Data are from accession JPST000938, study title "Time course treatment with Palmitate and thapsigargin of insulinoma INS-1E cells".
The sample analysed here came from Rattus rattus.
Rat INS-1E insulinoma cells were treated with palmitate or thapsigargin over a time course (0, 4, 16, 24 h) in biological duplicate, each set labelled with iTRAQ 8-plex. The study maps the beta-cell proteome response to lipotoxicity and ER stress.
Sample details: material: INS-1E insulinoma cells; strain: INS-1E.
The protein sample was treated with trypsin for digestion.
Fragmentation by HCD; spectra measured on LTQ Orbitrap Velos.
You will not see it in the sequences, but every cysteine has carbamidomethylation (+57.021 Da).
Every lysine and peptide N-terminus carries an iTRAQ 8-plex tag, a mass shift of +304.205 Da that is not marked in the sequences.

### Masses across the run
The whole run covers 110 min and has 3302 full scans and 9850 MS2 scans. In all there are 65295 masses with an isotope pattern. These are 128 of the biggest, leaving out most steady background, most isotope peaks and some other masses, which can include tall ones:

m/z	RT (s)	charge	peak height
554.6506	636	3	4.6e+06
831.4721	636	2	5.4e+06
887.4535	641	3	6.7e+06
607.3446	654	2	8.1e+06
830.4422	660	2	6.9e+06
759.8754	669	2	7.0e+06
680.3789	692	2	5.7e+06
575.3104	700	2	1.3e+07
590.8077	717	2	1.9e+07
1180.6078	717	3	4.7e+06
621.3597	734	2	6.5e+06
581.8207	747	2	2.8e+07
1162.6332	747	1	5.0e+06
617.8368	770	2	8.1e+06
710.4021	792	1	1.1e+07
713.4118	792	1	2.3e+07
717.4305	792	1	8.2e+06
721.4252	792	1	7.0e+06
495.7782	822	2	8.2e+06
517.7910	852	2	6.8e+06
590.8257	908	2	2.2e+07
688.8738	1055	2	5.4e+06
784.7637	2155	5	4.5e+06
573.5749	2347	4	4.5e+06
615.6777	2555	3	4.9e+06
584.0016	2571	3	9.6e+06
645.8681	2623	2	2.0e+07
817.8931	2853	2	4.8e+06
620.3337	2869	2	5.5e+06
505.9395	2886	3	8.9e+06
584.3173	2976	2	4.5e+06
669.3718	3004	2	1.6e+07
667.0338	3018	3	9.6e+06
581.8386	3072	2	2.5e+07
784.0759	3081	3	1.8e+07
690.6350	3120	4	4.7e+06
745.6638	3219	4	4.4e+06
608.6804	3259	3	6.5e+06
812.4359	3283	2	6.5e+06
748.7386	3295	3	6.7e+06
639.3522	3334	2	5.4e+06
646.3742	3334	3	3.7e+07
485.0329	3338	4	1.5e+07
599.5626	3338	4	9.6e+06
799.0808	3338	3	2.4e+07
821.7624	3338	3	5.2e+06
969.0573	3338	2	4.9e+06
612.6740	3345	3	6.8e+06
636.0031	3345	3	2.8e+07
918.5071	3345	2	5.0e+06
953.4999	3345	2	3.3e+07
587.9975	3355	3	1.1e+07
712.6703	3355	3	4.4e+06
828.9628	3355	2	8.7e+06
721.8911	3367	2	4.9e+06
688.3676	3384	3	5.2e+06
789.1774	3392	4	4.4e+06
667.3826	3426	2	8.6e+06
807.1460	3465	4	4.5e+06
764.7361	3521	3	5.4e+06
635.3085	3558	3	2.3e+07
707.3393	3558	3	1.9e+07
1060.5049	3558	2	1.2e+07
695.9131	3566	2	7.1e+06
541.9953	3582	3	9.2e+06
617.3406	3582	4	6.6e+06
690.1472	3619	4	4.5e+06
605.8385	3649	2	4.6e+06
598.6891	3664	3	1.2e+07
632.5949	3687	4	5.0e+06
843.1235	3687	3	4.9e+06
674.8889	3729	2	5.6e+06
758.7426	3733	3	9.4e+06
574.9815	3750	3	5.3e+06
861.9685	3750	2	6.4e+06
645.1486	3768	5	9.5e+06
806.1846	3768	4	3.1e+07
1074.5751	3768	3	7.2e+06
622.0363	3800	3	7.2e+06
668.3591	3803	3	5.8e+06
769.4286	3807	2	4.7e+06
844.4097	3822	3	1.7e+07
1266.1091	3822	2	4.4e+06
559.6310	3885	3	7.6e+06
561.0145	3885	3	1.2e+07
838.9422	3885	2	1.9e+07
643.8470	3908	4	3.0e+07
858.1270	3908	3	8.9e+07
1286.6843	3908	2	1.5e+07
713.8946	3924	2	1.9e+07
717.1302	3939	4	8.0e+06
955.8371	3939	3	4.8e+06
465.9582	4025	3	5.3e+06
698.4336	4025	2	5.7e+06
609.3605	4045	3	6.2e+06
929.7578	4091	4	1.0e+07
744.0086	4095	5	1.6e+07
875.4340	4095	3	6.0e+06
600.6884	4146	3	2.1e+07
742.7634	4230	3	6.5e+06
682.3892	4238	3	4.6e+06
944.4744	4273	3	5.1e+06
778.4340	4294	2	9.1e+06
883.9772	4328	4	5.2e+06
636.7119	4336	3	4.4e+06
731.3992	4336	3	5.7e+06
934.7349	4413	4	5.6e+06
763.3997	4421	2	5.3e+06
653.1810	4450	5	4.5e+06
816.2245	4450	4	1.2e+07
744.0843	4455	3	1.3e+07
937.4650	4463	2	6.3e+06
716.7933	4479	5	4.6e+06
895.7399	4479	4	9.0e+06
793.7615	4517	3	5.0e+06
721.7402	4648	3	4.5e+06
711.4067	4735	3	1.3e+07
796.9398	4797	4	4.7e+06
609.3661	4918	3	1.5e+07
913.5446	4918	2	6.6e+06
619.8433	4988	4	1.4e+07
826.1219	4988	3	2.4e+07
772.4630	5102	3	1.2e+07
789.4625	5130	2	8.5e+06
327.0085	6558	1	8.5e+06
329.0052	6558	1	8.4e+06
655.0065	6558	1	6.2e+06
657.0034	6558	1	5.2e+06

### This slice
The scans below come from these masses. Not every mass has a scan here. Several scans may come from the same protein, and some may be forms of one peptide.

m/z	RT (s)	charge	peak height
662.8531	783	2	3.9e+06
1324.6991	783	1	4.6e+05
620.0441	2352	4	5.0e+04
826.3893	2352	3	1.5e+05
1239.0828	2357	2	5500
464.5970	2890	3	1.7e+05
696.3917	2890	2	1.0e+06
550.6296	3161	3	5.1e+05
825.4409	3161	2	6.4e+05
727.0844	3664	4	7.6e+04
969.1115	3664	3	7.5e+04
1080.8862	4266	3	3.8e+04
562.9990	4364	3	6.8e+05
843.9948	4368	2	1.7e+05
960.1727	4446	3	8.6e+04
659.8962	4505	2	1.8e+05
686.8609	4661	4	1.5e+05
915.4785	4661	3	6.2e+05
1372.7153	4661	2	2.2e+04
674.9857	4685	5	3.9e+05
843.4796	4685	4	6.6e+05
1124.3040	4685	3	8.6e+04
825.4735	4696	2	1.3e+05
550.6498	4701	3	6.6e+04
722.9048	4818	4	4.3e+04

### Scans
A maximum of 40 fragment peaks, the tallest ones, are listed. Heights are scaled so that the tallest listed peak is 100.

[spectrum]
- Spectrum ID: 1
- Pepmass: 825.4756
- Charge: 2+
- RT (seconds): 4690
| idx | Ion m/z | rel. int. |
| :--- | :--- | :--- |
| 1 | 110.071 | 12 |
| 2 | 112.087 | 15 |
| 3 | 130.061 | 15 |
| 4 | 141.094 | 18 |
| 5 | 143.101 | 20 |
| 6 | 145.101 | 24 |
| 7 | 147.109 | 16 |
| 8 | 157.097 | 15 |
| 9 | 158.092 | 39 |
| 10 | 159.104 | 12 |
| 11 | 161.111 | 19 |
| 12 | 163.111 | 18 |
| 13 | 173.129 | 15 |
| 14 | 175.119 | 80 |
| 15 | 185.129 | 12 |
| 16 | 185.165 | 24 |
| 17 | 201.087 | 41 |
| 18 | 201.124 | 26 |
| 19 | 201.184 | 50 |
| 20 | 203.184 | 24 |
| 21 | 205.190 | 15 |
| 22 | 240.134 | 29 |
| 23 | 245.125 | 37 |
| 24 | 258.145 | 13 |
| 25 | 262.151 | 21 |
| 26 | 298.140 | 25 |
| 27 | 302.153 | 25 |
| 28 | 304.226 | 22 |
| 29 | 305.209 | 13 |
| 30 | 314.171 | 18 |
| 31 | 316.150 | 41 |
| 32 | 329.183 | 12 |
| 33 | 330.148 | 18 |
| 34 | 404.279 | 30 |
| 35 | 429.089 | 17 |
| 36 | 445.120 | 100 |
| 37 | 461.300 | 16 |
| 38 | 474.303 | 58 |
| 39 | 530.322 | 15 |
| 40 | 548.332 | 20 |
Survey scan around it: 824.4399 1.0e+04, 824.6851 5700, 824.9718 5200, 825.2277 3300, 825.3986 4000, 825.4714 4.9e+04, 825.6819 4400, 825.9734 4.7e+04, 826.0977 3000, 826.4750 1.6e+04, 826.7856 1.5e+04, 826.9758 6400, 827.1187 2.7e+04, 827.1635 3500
Best match: VGSIAELSDLVSR [fairly confident]
Protein: Ankyrin repeat- and BTB/POZ domain-containing protein 3 (Abtb3, D4AC89, Rattus norvegicus)
Peak annotations: 175.119 y1; 262.151 y2; 474.303 y4; 404.279 b1; 461.300 b2; 548.332 b3; 158.092 y1-NH3; 245.125 y2-NH3; 530.322 b3-H2O; 240.134 GSI-H2O internal; 258.145 GSI internal; 298.140 LSD-H2O internal; 314.171 IAE internal; 316.150 LSD internal; 329.183 GSIA internal; 112.087 imm. R-NH3; 305.209 cleaved tag

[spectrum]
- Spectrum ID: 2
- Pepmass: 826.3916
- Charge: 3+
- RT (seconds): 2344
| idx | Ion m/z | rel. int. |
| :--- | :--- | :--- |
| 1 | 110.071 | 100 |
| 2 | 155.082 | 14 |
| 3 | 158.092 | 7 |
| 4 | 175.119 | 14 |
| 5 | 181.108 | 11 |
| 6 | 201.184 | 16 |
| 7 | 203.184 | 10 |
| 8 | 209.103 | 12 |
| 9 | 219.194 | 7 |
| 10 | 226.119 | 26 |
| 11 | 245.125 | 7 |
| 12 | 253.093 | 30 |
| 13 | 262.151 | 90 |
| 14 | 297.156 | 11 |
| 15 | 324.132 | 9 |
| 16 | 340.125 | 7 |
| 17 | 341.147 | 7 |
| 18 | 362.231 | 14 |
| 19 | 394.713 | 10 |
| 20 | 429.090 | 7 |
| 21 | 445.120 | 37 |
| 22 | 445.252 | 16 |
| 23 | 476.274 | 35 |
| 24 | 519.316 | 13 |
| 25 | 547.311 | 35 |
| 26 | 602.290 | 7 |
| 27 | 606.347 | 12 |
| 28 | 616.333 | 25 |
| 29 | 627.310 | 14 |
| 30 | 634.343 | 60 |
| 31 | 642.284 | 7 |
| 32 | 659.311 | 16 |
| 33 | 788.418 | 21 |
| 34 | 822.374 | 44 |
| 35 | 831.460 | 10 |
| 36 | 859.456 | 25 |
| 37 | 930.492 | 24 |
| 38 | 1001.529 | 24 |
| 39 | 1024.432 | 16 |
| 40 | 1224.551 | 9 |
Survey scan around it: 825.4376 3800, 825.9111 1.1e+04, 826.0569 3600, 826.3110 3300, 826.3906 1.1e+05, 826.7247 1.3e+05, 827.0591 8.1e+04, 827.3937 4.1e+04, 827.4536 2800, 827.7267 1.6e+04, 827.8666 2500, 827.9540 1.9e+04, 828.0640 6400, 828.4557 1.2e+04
Best match: GNASPGAAAHDSISDYGPQDSR [confident]
Protein: Transcription factor 20 (Tcf20, A0A8I5YBI4, Rattus norvegicus)
Peak annotations: 175.119 y1; 262.151 y2; 602.290 y5; 659.311 y6; 822.374 y7; 1024.432 y9; 1224.551 y11; 362.231 b1; 476.274 b2; 547.311 b3; 634.343 b4; 788.418 b6; 859.456 b7; 930.492 b8; 1001.529 b9; 627.310 b11²⁺; 158.092 y1-NH3; 245.125 y2-NH3; 642.284 y6-NH3; 616.333 b4-H2O; 519.316 a3; 606.347 a4; 831.460 a7; 155.082 PG internal; 181.108 AH-CO internal; 209.103 AH internal; 226.119 PQ internal; 253.093 HD internal; 297.156 PGAA internal; 324.132 AHD internal; 340.125 HDS internal; 341.147 PQD internal; 110.071 imm. H

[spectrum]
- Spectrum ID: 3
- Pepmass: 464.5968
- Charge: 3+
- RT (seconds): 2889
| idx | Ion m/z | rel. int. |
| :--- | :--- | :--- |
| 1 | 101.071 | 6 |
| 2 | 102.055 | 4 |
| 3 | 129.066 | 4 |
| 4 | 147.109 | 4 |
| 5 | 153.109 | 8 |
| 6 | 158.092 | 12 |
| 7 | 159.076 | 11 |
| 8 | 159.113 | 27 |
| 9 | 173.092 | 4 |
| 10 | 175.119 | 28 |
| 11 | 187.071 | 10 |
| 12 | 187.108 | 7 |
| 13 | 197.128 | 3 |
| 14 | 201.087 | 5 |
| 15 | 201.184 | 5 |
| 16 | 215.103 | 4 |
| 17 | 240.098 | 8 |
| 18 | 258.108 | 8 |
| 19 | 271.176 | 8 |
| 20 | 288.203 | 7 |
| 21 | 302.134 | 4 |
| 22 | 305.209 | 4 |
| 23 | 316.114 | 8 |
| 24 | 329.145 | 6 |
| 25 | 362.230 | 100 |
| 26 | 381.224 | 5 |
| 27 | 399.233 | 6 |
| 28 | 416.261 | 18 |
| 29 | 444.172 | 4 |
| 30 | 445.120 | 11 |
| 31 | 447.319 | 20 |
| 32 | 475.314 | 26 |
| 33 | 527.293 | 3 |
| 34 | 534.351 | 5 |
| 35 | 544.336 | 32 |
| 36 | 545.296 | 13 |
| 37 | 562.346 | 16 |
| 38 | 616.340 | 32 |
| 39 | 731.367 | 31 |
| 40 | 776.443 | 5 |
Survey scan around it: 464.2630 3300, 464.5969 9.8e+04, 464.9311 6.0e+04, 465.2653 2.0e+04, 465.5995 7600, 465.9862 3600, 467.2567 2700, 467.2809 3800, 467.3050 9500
Best match: GISVDAEQIR [confident]
Protein: HEAT repeat-containing protein 1 (Heatr1, M0R3U0, Rattus norvegicus)
Peak annotations: 175.119 y1; 288.203 y2; 416.261 y3; 545.296 y4; 616.340 y5; 731.367 y6; 362.230 b1; 475.314 b2; 562.346 b3; 776.443 b5; 158.092 y1-NH3; 271.176 y2-NH3; 399.233 y3-NH3; 527.293 y4-H2O; 544.336 b3-H2O; 447.319 a2; 534.351 a3; 159.076 DA-CO internal; 159.113 SV-CO internal; 173.092 AE-CO internal; 187.071 DA internal; 187.108 SV internal; 201.087 AE internal; 215.103 VD internal; 240.098 EQ-H2O internal; 258.108 EQ internal; 302.134 SVD internal; 316.114 DAE internal; 329.145 AEQ internal; 444.172 DAEQ internal; 101.071 imm. Q; 102.055 imm. E; 305.209 cleaved tag

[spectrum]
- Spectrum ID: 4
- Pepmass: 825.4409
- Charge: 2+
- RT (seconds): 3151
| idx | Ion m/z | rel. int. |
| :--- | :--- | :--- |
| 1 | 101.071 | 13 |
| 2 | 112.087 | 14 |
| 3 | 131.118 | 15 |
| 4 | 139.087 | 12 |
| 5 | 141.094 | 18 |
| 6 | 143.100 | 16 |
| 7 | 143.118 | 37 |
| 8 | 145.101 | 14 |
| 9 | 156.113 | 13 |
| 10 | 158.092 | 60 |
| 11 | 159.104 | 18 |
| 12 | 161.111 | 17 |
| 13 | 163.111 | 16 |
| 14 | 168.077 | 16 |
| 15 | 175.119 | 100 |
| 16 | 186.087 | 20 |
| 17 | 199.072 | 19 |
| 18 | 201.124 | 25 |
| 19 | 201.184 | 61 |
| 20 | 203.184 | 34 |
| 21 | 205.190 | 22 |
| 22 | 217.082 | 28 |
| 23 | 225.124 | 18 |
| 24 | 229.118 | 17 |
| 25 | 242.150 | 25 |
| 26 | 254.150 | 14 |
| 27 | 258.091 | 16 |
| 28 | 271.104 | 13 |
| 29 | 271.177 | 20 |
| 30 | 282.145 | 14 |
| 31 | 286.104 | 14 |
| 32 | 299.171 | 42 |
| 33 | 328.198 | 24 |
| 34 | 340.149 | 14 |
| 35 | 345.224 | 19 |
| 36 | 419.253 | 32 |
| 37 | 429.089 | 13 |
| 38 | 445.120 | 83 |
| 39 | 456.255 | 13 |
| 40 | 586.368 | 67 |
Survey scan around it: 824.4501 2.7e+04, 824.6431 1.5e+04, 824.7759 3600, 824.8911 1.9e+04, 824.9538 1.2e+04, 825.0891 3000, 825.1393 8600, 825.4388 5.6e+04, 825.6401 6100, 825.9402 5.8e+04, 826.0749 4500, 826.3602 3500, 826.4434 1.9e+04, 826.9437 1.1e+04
Best match: NGGSSELDLQGIR [fairly confident]
Protein: Canopy FGF signaling regulator 2 (Cnpy2, F7F9V5, Rattus norvegicus)
Peak annotations: 175.119 y1; 345.224 y3; 586.368 y5; 419.253 b1; 158.092 y1-NH3; 271.177 y2-NH3; 328.198 y3-NH3; 456.255 y4-NH3; 299.171 LQG internal; 101.071 imm. Q; 112.087 imm. R-NH3

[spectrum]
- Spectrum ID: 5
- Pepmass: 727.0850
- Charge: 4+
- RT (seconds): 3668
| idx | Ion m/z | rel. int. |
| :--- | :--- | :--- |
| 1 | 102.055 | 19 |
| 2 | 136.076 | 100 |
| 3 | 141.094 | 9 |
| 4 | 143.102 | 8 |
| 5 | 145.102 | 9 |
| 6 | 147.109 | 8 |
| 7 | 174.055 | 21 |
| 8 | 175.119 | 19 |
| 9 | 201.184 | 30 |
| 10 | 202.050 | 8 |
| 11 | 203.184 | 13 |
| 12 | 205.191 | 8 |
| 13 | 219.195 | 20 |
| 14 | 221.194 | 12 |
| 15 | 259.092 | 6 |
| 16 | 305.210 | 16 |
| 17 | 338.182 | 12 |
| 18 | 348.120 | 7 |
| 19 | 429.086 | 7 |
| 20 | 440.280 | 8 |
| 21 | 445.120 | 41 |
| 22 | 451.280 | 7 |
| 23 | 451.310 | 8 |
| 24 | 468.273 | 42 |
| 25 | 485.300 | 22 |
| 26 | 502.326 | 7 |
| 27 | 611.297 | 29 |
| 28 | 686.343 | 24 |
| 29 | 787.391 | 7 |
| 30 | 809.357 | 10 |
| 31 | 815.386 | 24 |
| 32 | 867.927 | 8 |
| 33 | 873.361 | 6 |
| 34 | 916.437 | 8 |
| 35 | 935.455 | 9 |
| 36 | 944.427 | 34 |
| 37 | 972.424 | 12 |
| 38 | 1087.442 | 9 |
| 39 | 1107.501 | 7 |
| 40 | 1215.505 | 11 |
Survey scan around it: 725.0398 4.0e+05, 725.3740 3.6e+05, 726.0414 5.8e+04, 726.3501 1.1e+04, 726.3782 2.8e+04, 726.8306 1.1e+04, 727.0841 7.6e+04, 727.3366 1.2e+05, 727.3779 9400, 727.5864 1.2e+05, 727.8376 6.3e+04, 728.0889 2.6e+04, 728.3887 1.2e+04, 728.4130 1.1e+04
Best match: YW(+31.99)EEYSKGADYM(+15.99)DCLYR [fairly confident]
Protein: Cullin 2 (Cul2, D4A0H4, Rattus norvegicus)
Peak annotations: 175.119 y1; 338.182 y2; 611.297 y4; 873.361 y6; 468.273 b1; 686.343 b2; 815.386 b3; 944.427 b4; 1107.501 b5; 935.455 b10²⁺; 809.357 y6-CH4SO; 972.424 y7-CH4SO; 1087.442 y8-CH4SO; 1215.505 y10-CH4SO; 440.280 a1; 787.391 a3; 916.437 a4; 259.092 EE internal; 348.120 W(+31.99)E internal; 102.055 imm. E; 136.076 imm. Y; 305.210 cleaved tag

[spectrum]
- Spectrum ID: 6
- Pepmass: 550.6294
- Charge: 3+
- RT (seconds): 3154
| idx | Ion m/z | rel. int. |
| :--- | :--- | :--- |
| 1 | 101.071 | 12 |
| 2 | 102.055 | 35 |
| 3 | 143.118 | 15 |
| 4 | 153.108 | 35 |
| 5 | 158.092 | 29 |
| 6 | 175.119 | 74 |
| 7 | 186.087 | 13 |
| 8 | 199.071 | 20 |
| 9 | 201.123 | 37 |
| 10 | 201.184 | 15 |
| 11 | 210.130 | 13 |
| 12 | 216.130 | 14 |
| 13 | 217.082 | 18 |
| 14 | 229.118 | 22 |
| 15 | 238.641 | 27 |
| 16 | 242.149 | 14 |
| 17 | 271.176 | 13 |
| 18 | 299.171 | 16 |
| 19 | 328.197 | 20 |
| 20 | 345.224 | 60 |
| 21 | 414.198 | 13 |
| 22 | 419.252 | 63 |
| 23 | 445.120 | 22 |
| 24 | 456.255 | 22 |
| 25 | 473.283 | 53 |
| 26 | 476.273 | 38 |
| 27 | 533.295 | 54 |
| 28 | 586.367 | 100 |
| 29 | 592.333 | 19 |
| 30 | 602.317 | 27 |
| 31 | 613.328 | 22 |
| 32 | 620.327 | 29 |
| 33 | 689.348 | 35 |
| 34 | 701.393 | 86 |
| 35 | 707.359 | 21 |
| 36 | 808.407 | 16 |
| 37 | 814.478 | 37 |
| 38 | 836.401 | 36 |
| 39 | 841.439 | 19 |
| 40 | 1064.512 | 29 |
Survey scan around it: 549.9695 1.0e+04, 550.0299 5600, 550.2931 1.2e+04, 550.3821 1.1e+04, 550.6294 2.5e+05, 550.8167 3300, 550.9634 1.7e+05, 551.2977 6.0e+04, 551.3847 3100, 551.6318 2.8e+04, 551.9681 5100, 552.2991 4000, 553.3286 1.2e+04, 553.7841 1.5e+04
The same neutral mass as scan 4, at another charge and at about the same time. Recurring here: that scan's b1, y1, y3 and y5.
Best match: NGGSSELDLQGIR [confident]
Protein: Canopy FGF signaling regulator 2 (Cnpy2, F7F9V5, Rattus norvegicus)
Peak annotations: 175.119 y1; 345.224 y3; 473.283 y4; 586.367 y5; 701.393 y6; 814.478 y7; 419.252 b1; 476.273 b2; 533.295 b3; 620.327 b4; 707.359 b5; 836.401 b6; 1064.512 b8; 158.092 y1-NH3; 271.176 y2-NH3; 328.197 y3-NH3; 456.255 y4-NH3; 602.317 b4-H2O; 689.348 b5-H2O; 592.333 a4; 808.407 a6; 186.087 QG internal; 199.071 SE-H2O internal; 201.123 LD-CO internal; 217.082 SE internal; 229.118 LD internal; 242.149 LQ internal; 299.171 LQG internal; 414.198 DLQG internal; 101.071 imm. Q; 102.055 imm. E

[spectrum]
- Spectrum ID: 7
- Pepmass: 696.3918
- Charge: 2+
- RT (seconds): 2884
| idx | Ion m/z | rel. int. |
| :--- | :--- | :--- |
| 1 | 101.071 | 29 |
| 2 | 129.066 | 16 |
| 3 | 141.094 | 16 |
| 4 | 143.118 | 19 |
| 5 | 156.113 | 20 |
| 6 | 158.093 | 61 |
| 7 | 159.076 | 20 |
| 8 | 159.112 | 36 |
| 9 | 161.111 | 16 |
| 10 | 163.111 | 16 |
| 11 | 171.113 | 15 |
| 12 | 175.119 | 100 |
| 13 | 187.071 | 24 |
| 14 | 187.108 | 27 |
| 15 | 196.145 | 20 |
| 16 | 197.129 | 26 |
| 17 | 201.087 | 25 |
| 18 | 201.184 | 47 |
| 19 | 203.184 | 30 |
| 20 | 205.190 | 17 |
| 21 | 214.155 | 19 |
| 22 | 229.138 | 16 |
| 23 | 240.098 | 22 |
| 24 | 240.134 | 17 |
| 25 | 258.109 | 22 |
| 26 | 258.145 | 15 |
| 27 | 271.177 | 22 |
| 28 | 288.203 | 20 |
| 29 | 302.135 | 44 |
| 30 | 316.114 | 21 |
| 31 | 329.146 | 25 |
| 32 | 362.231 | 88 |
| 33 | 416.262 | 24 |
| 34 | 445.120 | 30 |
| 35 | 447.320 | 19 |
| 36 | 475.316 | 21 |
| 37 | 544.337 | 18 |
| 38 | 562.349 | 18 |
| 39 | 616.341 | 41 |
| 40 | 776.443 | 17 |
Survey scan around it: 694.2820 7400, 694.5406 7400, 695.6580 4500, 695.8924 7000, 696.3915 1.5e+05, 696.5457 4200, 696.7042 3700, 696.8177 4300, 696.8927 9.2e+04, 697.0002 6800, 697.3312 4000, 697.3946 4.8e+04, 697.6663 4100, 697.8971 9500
Same neutral mass as scan 3, at another charge and at about the same time. Recurring here: that scan's b1, b2, b3, b5, y1, y2, y3 and y5.
Best match: GISVDAEQIR [confident]
Protein: HEAT repeat-containing protein 1 (Heatr1, M0R3U0, Rattus norvegicus)
Peak annotations: 175.119 y1; 288.203 y2; 416.262 y3; 616.341 y5; 362.231 b1; 475.316 b2; 562.349 b3; 776.443 b5; 158.093 y1-NH3; 271.177 y2-NH3; 544.337 b3-H2O; 447.320 a2; 159.076 DA-CO internal; 159.112 SV-CO internal; 187.071 DA internal; 187.108 SV internal; 201.087 AE internal; 240.098 EQ-H2O internal; 258.109 EQ internal; 302.135 SVD internal; 316.114 DAE internal; 329.146 AEQ internal; 101.071 imm. Q

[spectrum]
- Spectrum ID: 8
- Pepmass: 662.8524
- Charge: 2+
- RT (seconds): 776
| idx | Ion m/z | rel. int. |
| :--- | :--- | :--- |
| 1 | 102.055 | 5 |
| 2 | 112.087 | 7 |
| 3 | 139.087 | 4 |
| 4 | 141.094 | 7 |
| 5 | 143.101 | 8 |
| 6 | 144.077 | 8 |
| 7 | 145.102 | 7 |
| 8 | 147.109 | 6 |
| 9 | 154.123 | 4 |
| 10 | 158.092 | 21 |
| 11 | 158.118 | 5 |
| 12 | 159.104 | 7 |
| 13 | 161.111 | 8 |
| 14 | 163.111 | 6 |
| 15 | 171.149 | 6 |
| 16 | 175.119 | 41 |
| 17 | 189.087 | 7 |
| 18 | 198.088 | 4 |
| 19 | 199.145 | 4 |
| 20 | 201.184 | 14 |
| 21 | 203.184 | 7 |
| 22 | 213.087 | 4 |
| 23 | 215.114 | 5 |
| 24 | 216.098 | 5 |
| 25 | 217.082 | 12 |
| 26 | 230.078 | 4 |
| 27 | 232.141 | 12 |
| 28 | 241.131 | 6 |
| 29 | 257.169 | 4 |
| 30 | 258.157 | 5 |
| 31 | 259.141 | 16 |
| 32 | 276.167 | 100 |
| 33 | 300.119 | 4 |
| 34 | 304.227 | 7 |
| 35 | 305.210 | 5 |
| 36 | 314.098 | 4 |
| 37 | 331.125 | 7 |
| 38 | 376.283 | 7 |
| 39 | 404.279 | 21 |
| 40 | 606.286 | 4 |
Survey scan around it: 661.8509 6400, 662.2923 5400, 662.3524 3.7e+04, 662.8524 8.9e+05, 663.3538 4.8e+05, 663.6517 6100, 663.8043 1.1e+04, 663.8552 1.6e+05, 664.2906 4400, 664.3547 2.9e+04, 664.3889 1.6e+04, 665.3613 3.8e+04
Best match: VVSETNDTR [confident]
Protein: Keratin, type I cytoskeletal 18 (Krt18, Q5BJY9, Rattus norvegicus) (or a close relative)
Peak annotations: 175.119 y1; 276.167 y2; 606.286 y5; 404.279 b1; 158.092 y1-NH3; 258.157 y2-H2O; 259.141 y2-NH3; 376.283 a1; 189.087 SE-CO internal; 198.088 TN-H2O internal; 216.098 TN internal; 217.082 SE internal; 230.078 ND internal; 331.125 TND internal; 102.055 imm. E; 112.087 imm. R-NH3; 305.210 cleaved tag

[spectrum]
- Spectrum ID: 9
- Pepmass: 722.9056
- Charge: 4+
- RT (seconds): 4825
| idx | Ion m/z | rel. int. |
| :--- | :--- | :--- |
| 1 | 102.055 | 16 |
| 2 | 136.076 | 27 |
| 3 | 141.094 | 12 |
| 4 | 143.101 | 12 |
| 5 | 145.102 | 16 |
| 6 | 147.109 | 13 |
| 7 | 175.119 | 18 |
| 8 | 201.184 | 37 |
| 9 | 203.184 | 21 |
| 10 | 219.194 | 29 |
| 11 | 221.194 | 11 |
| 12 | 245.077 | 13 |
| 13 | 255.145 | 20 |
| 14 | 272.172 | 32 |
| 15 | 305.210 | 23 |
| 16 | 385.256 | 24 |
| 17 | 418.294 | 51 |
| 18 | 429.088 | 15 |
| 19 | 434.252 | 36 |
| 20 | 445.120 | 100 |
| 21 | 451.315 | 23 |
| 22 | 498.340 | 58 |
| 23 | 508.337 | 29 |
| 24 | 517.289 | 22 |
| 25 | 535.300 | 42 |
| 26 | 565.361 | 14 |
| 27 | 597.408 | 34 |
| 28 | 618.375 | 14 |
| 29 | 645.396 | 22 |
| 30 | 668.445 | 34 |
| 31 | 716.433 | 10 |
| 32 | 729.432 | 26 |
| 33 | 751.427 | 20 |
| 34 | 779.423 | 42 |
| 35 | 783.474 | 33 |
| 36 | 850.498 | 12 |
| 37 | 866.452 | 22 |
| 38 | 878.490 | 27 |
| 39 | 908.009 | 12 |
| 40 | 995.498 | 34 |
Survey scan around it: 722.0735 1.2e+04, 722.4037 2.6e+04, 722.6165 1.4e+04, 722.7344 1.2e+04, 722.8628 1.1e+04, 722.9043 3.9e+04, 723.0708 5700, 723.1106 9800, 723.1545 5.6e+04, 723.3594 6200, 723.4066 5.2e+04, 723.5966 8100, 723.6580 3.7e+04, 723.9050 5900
Best match: ETPFVFKLEDYQDAVIIPR [confident]
Protein: Endoribonuclease Dicer (Dicer1, A6JER2, Rattus norvegicus)
Peak annotations: 175.119 y1; 272.172 y2; 385.256 y3; 498.340 y4; 597.408 y5; 668.445 y6; 783.474 y7; 434.252 b1; 535.300 b2; 779.423 b4; 878.490 b5; 729.432 b7²⁺; 850.498 b9²⁺; 908.009 b10²⁺; 255.145 y2-NH3; 517.289 b2-H2O; 751.427 a4; 245.077 ED internal; 102.055 imm. E; 136.076 imm. Y; 305.210 cleaved tag

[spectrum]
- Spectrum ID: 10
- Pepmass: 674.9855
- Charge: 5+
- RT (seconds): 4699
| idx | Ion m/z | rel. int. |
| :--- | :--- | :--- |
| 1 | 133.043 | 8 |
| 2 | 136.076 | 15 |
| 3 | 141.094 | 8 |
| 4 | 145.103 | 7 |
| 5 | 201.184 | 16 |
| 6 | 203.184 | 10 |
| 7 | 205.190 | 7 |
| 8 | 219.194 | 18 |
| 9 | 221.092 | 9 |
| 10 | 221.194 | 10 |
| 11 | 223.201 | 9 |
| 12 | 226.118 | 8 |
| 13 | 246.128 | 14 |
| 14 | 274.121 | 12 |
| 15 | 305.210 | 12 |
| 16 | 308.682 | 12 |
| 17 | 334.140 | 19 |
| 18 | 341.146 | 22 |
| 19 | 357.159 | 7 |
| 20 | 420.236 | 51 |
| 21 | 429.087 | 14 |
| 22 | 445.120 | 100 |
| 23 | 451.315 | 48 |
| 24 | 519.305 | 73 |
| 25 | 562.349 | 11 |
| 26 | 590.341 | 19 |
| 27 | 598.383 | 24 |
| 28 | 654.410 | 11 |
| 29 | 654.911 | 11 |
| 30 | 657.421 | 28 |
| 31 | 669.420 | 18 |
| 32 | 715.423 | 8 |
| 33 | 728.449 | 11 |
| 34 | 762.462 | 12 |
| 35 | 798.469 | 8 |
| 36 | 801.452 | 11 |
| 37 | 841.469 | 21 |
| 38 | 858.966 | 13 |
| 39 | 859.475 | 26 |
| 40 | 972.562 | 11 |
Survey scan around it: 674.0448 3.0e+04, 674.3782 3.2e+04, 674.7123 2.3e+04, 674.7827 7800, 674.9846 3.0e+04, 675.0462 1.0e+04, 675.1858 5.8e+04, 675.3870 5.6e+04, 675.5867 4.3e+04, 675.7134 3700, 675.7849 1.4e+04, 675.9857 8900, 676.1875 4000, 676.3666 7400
Best match: DVPVGSIICITVEKPQDIEAFK [fairly confident]
Protein: Dihydrolipoyllysine-residue acetyltransferase component of pyruvate dehydrogenase complex, mitochondrial (Dlat, P08461, Rattus norvegicus)
Peak annotations: 451.315 y1; 598.383 y2; 669.420 y3; 798.469 y4; 420.236 b1; 519.305 b2; 715.423 b4; 859.475 b6; 972.562 b7; 841.469 b6-H2O; 341.146 PQD internal; 762.462 TVEK internal; 133.043 imm. C(cam); 305.210 cleaved tag

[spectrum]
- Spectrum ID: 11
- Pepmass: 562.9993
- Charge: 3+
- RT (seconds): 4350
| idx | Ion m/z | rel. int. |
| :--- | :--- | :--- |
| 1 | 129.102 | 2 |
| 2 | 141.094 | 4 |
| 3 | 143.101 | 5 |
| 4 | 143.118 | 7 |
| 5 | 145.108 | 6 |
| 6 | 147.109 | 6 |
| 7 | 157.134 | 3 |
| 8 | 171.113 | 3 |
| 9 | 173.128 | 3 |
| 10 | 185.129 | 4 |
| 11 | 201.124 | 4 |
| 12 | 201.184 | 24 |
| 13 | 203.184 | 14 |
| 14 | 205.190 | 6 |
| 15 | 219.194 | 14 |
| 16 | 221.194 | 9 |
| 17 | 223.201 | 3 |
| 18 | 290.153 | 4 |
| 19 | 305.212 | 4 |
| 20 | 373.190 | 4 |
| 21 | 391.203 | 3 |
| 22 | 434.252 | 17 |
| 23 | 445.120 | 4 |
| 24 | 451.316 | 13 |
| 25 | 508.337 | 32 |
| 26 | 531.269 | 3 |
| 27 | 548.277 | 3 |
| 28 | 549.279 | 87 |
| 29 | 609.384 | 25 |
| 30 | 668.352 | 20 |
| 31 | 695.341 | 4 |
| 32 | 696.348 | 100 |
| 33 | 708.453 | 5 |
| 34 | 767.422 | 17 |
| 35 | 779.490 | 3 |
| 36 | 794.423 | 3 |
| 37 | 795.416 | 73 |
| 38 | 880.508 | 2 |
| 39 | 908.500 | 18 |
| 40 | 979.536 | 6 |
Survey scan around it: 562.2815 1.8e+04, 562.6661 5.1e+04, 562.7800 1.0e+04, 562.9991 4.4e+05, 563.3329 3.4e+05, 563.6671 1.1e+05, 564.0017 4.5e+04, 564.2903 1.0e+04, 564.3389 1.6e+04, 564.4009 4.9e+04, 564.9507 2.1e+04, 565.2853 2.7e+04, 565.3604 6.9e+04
Best match: EDFVLAVTGK [confident]
Protein: Nuclear factor 1 (Nfic, A0A8I5Y8C6, Rattus norvegicus)
Peak annotations: 451.316 y1; 508.337 y2; 609.384 y3; 708.453 y4; 779.490 y5; 434.252 b1; 549.279 b2; 696.348 b3; 795.416 b4; 908.500 b5; 979.536 b6; 531.269 b2-H2O; 668.352 a3; 767.422 a4; 880.508 a5; 143.118 AV-CO internal; 157.134 LA-CO internal; 171.113 AV internal; 173.128 VT-CO internal; 185.129 LA internal; 201.124 VT internal; 305.212 cleaved tag

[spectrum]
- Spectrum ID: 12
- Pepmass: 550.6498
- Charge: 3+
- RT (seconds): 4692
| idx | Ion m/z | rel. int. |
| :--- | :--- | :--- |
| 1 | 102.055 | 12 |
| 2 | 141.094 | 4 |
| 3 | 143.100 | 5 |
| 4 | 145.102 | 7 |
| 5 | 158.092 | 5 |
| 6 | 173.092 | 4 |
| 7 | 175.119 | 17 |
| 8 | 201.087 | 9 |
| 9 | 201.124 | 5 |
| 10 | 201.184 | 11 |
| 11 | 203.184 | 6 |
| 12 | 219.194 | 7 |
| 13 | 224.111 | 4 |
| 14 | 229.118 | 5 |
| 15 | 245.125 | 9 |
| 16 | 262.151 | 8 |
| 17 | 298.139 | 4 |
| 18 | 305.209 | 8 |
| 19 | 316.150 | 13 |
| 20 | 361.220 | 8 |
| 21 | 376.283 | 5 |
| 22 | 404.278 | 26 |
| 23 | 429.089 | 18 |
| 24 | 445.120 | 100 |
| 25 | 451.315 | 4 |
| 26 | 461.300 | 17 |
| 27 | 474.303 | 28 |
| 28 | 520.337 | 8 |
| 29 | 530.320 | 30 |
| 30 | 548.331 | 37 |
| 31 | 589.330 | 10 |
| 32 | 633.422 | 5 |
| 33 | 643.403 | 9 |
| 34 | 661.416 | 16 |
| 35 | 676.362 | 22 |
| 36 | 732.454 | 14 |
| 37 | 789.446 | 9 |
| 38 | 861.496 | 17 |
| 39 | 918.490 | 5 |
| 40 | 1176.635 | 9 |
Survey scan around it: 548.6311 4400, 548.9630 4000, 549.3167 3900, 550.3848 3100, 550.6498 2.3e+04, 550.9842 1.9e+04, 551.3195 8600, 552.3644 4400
The same neutral mass as scan 1, at another charge and at about the same time. Recurring here: scan 1's b1, b2, b3, y1, y2 and y4.
Best match: VGSIAELSDLVSR [confident]
Protein: Ankyrin repeat- and BTB/POZ domain-containing protein 3 (Abtb3, D4AC89, Rattus norvegicus)
Peak annotations: 175.119 y1; 262.151 y2; 361.220 y3; 474.303 y4; 589.330 y5; 676.362 y6; 789.446 y7; 918.490 y8; 404.278 b1; 461.300 b2; 548.331 b3; 661.416 b4; 732.454 b5; 861.496 b6; 1176.635 b9; 158.092 y1-NH3; 245.125 y2-NH3; 530.320 b3-H2O; 643.403 b4-H2O; 376.283 a1; 520.337 a3; 633.422 a4; 173.092 AE-CO internal; 201.087 AE internal; 201.124 SI internal; 229.118 DL internal; 298.139 LSD-H2O internal; 316.150 LSD internal; 102.055 imm. E; 305.209 cleaved tag

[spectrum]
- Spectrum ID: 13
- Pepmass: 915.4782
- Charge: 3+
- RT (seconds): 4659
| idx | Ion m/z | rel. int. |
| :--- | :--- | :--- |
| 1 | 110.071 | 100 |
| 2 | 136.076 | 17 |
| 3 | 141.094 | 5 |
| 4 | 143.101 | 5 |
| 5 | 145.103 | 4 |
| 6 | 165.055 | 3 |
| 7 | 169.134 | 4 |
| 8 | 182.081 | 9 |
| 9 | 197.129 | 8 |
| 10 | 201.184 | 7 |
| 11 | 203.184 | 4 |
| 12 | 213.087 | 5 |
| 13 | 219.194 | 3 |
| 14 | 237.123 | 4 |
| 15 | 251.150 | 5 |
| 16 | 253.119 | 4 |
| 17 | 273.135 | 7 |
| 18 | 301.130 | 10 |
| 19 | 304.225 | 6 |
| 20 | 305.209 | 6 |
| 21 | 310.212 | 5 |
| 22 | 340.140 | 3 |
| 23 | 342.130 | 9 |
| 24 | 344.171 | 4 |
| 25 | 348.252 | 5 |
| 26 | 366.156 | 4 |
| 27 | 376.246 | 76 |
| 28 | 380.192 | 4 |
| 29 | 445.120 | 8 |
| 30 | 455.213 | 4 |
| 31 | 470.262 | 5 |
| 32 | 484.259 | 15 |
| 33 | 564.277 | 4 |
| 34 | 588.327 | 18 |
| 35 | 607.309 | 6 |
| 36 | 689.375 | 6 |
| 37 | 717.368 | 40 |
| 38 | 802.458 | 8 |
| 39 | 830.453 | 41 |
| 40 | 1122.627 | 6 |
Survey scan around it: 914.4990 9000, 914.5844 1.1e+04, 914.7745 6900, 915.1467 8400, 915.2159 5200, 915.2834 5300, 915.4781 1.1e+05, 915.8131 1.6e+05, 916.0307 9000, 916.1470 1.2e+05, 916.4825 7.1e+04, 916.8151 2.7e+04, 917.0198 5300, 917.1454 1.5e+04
Best match: APDELHYTYLDTFGRPVIVAY [fairly confident]
Protein: Dolichyl-diphosphooligosaccharide--protein glycosyltransferase subunit 1 (Rpn1, P07153, Rattus norvegicus)
Peak annotations: 182.081 y1; 253.119 y2; 1122.627 y10; 376.246 b1; 588.327 b3; 717.368 b4; 830.453 b5; 484.259 b6²⁺; 607.309 b8-H2O²⁺; 348.252 a1; 689.375 a4; 802.458 a5; 169.134 PV-CO internal; 197.129 PV internal; 213.087 PD internal; 251.150 LH internal; 273.135 HY-CO internal; 301.130 HY internal; 310.212 PVI internal; 342.130 PDE internal; 380.192 ELH internal; 455.213 PDEL internal; 110.071 imm. H; 136.076 imm. Y; 305.209 cleaved tag

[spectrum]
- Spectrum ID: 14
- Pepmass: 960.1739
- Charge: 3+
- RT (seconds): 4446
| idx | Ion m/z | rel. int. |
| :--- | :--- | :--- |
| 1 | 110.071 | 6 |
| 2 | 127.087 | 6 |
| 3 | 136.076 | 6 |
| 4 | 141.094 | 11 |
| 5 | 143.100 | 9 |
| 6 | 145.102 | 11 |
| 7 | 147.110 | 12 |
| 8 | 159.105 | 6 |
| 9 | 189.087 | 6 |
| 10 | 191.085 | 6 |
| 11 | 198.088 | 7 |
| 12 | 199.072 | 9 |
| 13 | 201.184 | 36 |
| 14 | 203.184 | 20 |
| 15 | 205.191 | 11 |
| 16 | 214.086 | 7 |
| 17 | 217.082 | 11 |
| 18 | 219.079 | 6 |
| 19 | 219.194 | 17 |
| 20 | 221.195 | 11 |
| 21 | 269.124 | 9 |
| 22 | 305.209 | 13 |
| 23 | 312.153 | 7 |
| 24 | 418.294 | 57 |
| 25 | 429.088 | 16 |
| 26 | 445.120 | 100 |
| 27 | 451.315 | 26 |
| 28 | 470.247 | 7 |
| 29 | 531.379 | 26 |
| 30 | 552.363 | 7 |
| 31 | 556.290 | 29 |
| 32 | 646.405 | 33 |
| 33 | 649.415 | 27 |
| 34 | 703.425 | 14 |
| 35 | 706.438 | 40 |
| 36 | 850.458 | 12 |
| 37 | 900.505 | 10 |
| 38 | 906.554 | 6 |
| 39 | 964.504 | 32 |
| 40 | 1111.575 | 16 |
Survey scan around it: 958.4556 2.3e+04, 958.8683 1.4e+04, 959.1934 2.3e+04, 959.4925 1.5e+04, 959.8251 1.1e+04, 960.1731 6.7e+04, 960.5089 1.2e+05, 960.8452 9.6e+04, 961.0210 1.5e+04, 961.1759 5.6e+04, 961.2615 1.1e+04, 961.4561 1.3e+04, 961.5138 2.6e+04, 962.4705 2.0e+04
Best match: LLDGM(+15.99)NFM(+15.99)AQSVSELSLGPTK [confident]
Protein: Zinc finger FYVE domain-containing protein 1 (Zfyve1, D4A3T4, Rattus norvegicus)
Peak annotations: 451.315 y1; 552.363 y2; 649.415 y3; 706.438 y4; 906.554 y6; 418.294 b1; 531.379 b2; 646.405 b3; 703.425 b4; 850.458 b5; 964.504 b6; 1111.575 b7; 900.505 b6-CH4SO; 189.087 SE-CO internal; 191.085 M(+15.99)A-CO internal; 199.072 SE-H2O internal; 217.082 SE internal; 219.079 M(+15.99)A internal; 305.209 cleaved tag

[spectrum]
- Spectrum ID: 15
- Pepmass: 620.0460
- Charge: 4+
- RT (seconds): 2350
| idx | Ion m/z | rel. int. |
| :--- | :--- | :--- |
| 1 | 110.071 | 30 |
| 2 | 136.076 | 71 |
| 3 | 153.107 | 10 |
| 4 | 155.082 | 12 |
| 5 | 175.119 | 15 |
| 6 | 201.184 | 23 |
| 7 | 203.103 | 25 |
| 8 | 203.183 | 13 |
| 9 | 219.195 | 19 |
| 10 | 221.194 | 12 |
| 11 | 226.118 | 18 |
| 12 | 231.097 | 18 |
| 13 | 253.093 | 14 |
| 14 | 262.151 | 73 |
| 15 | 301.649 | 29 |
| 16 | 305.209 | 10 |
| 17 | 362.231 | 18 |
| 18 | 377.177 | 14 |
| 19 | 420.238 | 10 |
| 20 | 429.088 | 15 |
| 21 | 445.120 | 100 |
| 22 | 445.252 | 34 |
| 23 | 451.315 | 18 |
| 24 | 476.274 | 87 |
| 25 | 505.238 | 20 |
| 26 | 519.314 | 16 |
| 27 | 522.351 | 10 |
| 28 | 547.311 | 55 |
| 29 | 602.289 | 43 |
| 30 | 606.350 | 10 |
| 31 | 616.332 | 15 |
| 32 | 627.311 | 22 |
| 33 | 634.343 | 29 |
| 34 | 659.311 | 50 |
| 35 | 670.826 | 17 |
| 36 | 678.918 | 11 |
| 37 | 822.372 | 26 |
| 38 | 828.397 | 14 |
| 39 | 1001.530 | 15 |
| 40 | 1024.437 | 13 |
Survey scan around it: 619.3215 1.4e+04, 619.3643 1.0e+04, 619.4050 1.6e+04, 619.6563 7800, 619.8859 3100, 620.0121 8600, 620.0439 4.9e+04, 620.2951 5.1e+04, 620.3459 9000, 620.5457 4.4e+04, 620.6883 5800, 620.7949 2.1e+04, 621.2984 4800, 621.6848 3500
The same neutral mass as scan 2, in a different charge state and at about the same time. The peaks in common include that scan's b9, b11²⁺, y1, y2, y5, y6, y7 and y9.
Best match: GNASPGAAAHDSISDYGPQDSR [confident]
Protein: Transcription factor 20 (Tcf20, A0A8I5YBI4, Rattus norvegicus)
Peak annotations: 175.119 y1; 262.151 y2; 377.177 y3; 505.238 y4; 602.289 y5; 301.649 y5²⁺; 659.311 y6; 822.372 y7; 1024.437 y9; 362.231 b1; 476.274 b2; 547.311 b3; 634.343 b4; 1001.530 b9; 627.311 b11²⁺; 670.826 b12²⁺; 828.397 b15²⁺; 616.332 b4-H2O; 519.314 a3; 606.350 a4; 155.082 PG internal; 226.118 PQ internal; 253.093 HD internal; 110.071 imm. H; 136.076 imm. Y; 305.209 cleaved tag

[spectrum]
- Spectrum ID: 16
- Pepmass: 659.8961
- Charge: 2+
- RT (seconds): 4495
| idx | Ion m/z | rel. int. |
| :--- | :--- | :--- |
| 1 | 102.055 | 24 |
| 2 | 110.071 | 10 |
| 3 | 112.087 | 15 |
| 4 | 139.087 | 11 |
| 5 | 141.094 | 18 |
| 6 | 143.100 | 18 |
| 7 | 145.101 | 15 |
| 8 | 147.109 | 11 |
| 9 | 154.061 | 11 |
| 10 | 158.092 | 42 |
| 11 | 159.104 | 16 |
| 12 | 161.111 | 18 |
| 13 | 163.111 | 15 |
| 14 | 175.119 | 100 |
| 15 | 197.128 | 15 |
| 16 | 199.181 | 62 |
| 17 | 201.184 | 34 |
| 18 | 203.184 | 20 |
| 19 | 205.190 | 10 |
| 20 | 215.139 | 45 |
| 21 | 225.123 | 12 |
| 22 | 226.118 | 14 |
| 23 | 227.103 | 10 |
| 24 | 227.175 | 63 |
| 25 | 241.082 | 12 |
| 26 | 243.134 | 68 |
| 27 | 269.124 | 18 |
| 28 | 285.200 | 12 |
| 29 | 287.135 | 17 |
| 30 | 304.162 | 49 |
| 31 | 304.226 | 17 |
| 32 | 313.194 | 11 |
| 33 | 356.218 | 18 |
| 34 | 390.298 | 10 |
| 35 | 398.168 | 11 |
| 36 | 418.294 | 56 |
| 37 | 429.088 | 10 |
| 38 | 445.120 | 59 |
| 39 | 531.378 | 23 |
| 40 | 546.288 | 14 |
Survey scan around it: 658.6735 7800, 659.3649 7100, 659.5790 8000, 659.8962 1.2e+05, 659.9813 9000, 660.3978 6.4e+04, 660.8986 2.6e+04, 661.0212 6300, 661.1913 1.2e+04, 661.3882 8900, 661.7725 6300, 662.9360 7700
Best match: LLLELEER [confident]
Protein: Zinc finger protein 219 (Zfp219, A6KEF7, Rattus norvegicus)
Peak annotations: 175.119 y1; 304.162 y2; 546.288 y4; 418.294 b1; 531.378 b2; 158.092 y1-NH3; 287.135 y2-NH3; 390.298 a1; 356.218 LLE internal; 102.055 imm. E; 112.087 imm. R-NH3

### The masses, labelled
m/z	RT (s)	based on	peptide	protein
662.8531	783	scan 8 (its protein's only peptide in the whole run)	VVSETNDTR	Krt18 (or a close relative) (rests on one peptide)
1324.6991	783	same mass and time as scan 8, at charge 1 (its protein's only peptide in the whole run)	VVSETNDTR	Krt18 (or a close relative) (rests on one peptide)
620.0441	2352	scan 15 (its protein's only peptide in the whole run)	GNASPGAAAHDSISDYGPQDSR	Tcf20 (rests on one peptide)
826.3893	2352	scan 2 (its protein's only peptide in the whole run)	GNASPGAAAHDSISDYGPQDSR	Tcf20 (rests on one peptide)
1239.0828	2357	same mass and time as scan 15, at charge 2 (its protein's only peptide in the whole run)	GNASPGAAAHDSISDYGPQDSR	Tcf20 (rests on one peptide)
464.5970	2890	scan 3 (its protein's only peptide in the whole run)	GISVDAEQIR	Heatr1 (rests on one peptide)
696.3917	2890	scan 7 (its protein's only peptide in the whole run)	GISVDAEQIR	Heatr1 (rests on one peptide)
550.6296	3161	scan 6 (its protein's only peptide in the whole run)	NGGSSELDLQGIR	Cnpy2 (rests on one peptide)
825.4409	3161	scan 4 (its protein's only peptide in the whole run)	NGGSSELDLQGIR	Cnpy2 (rests on one peptide)
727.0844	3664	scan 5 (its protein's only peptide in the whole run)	YW(+31.99)EEYSKGADYM(+15.99)DCLYR	Cul2 (rests on one peptide)
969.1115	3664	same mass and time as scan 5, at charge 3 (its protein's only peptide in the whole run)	YW(+31.99)EEYSKGADYM(+15.99)DCLYR	Cul2 (rests on one peptide)
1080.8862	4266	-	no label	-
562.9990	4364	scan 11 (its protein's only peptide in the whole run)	EDFVLAVTGK	Nfic (rests on one peptide)
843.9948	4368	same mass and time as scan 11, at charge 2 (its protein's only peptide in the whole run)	EDFVLAVTGK	Nfic (rests on one peptide)
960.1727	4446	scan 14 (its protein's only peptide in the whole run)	LLDGM(+15.99)NFM(+15.99)AQSVSELSLGPTK	Zfyve1 (rests on one peptide)
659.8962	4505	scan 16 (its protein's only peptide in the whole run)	LLLELEER	Zfp219 (rests on one peptide)
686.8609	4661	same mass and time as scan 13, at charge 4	APDELHYTYLDTFGRPVIVAY	Rpn1
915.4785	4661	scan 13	APDELHYTYLDTFGRPVIVAY	Rpn1
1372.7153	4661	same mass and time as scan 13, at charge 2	APDELHYTYLDTFGRPVIVAY	Rpn1
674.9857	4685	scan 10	DVPVGSIICITVEKPQDIEAFK	Dlat
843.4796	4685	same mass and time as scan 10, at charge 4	DVPVGSIICITVEKPQDIEAFK	Dlat
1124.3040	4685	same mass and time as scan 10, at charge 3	DVPVGSIICITVEKPQDIEAFK	Dlat
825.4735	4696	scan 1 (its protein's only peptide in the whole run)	VGSIAELSDLVSR	Abtb3 (rests on one peptide)
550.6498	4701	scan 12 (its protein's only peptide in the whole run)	VGSIAELSDLVSR	Abtb3 (rests on one peptide)
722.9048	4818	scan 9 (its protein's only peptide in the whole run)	ETPFVFKLEDYQDAVIIPR	Dicer1 (rests on one peptide)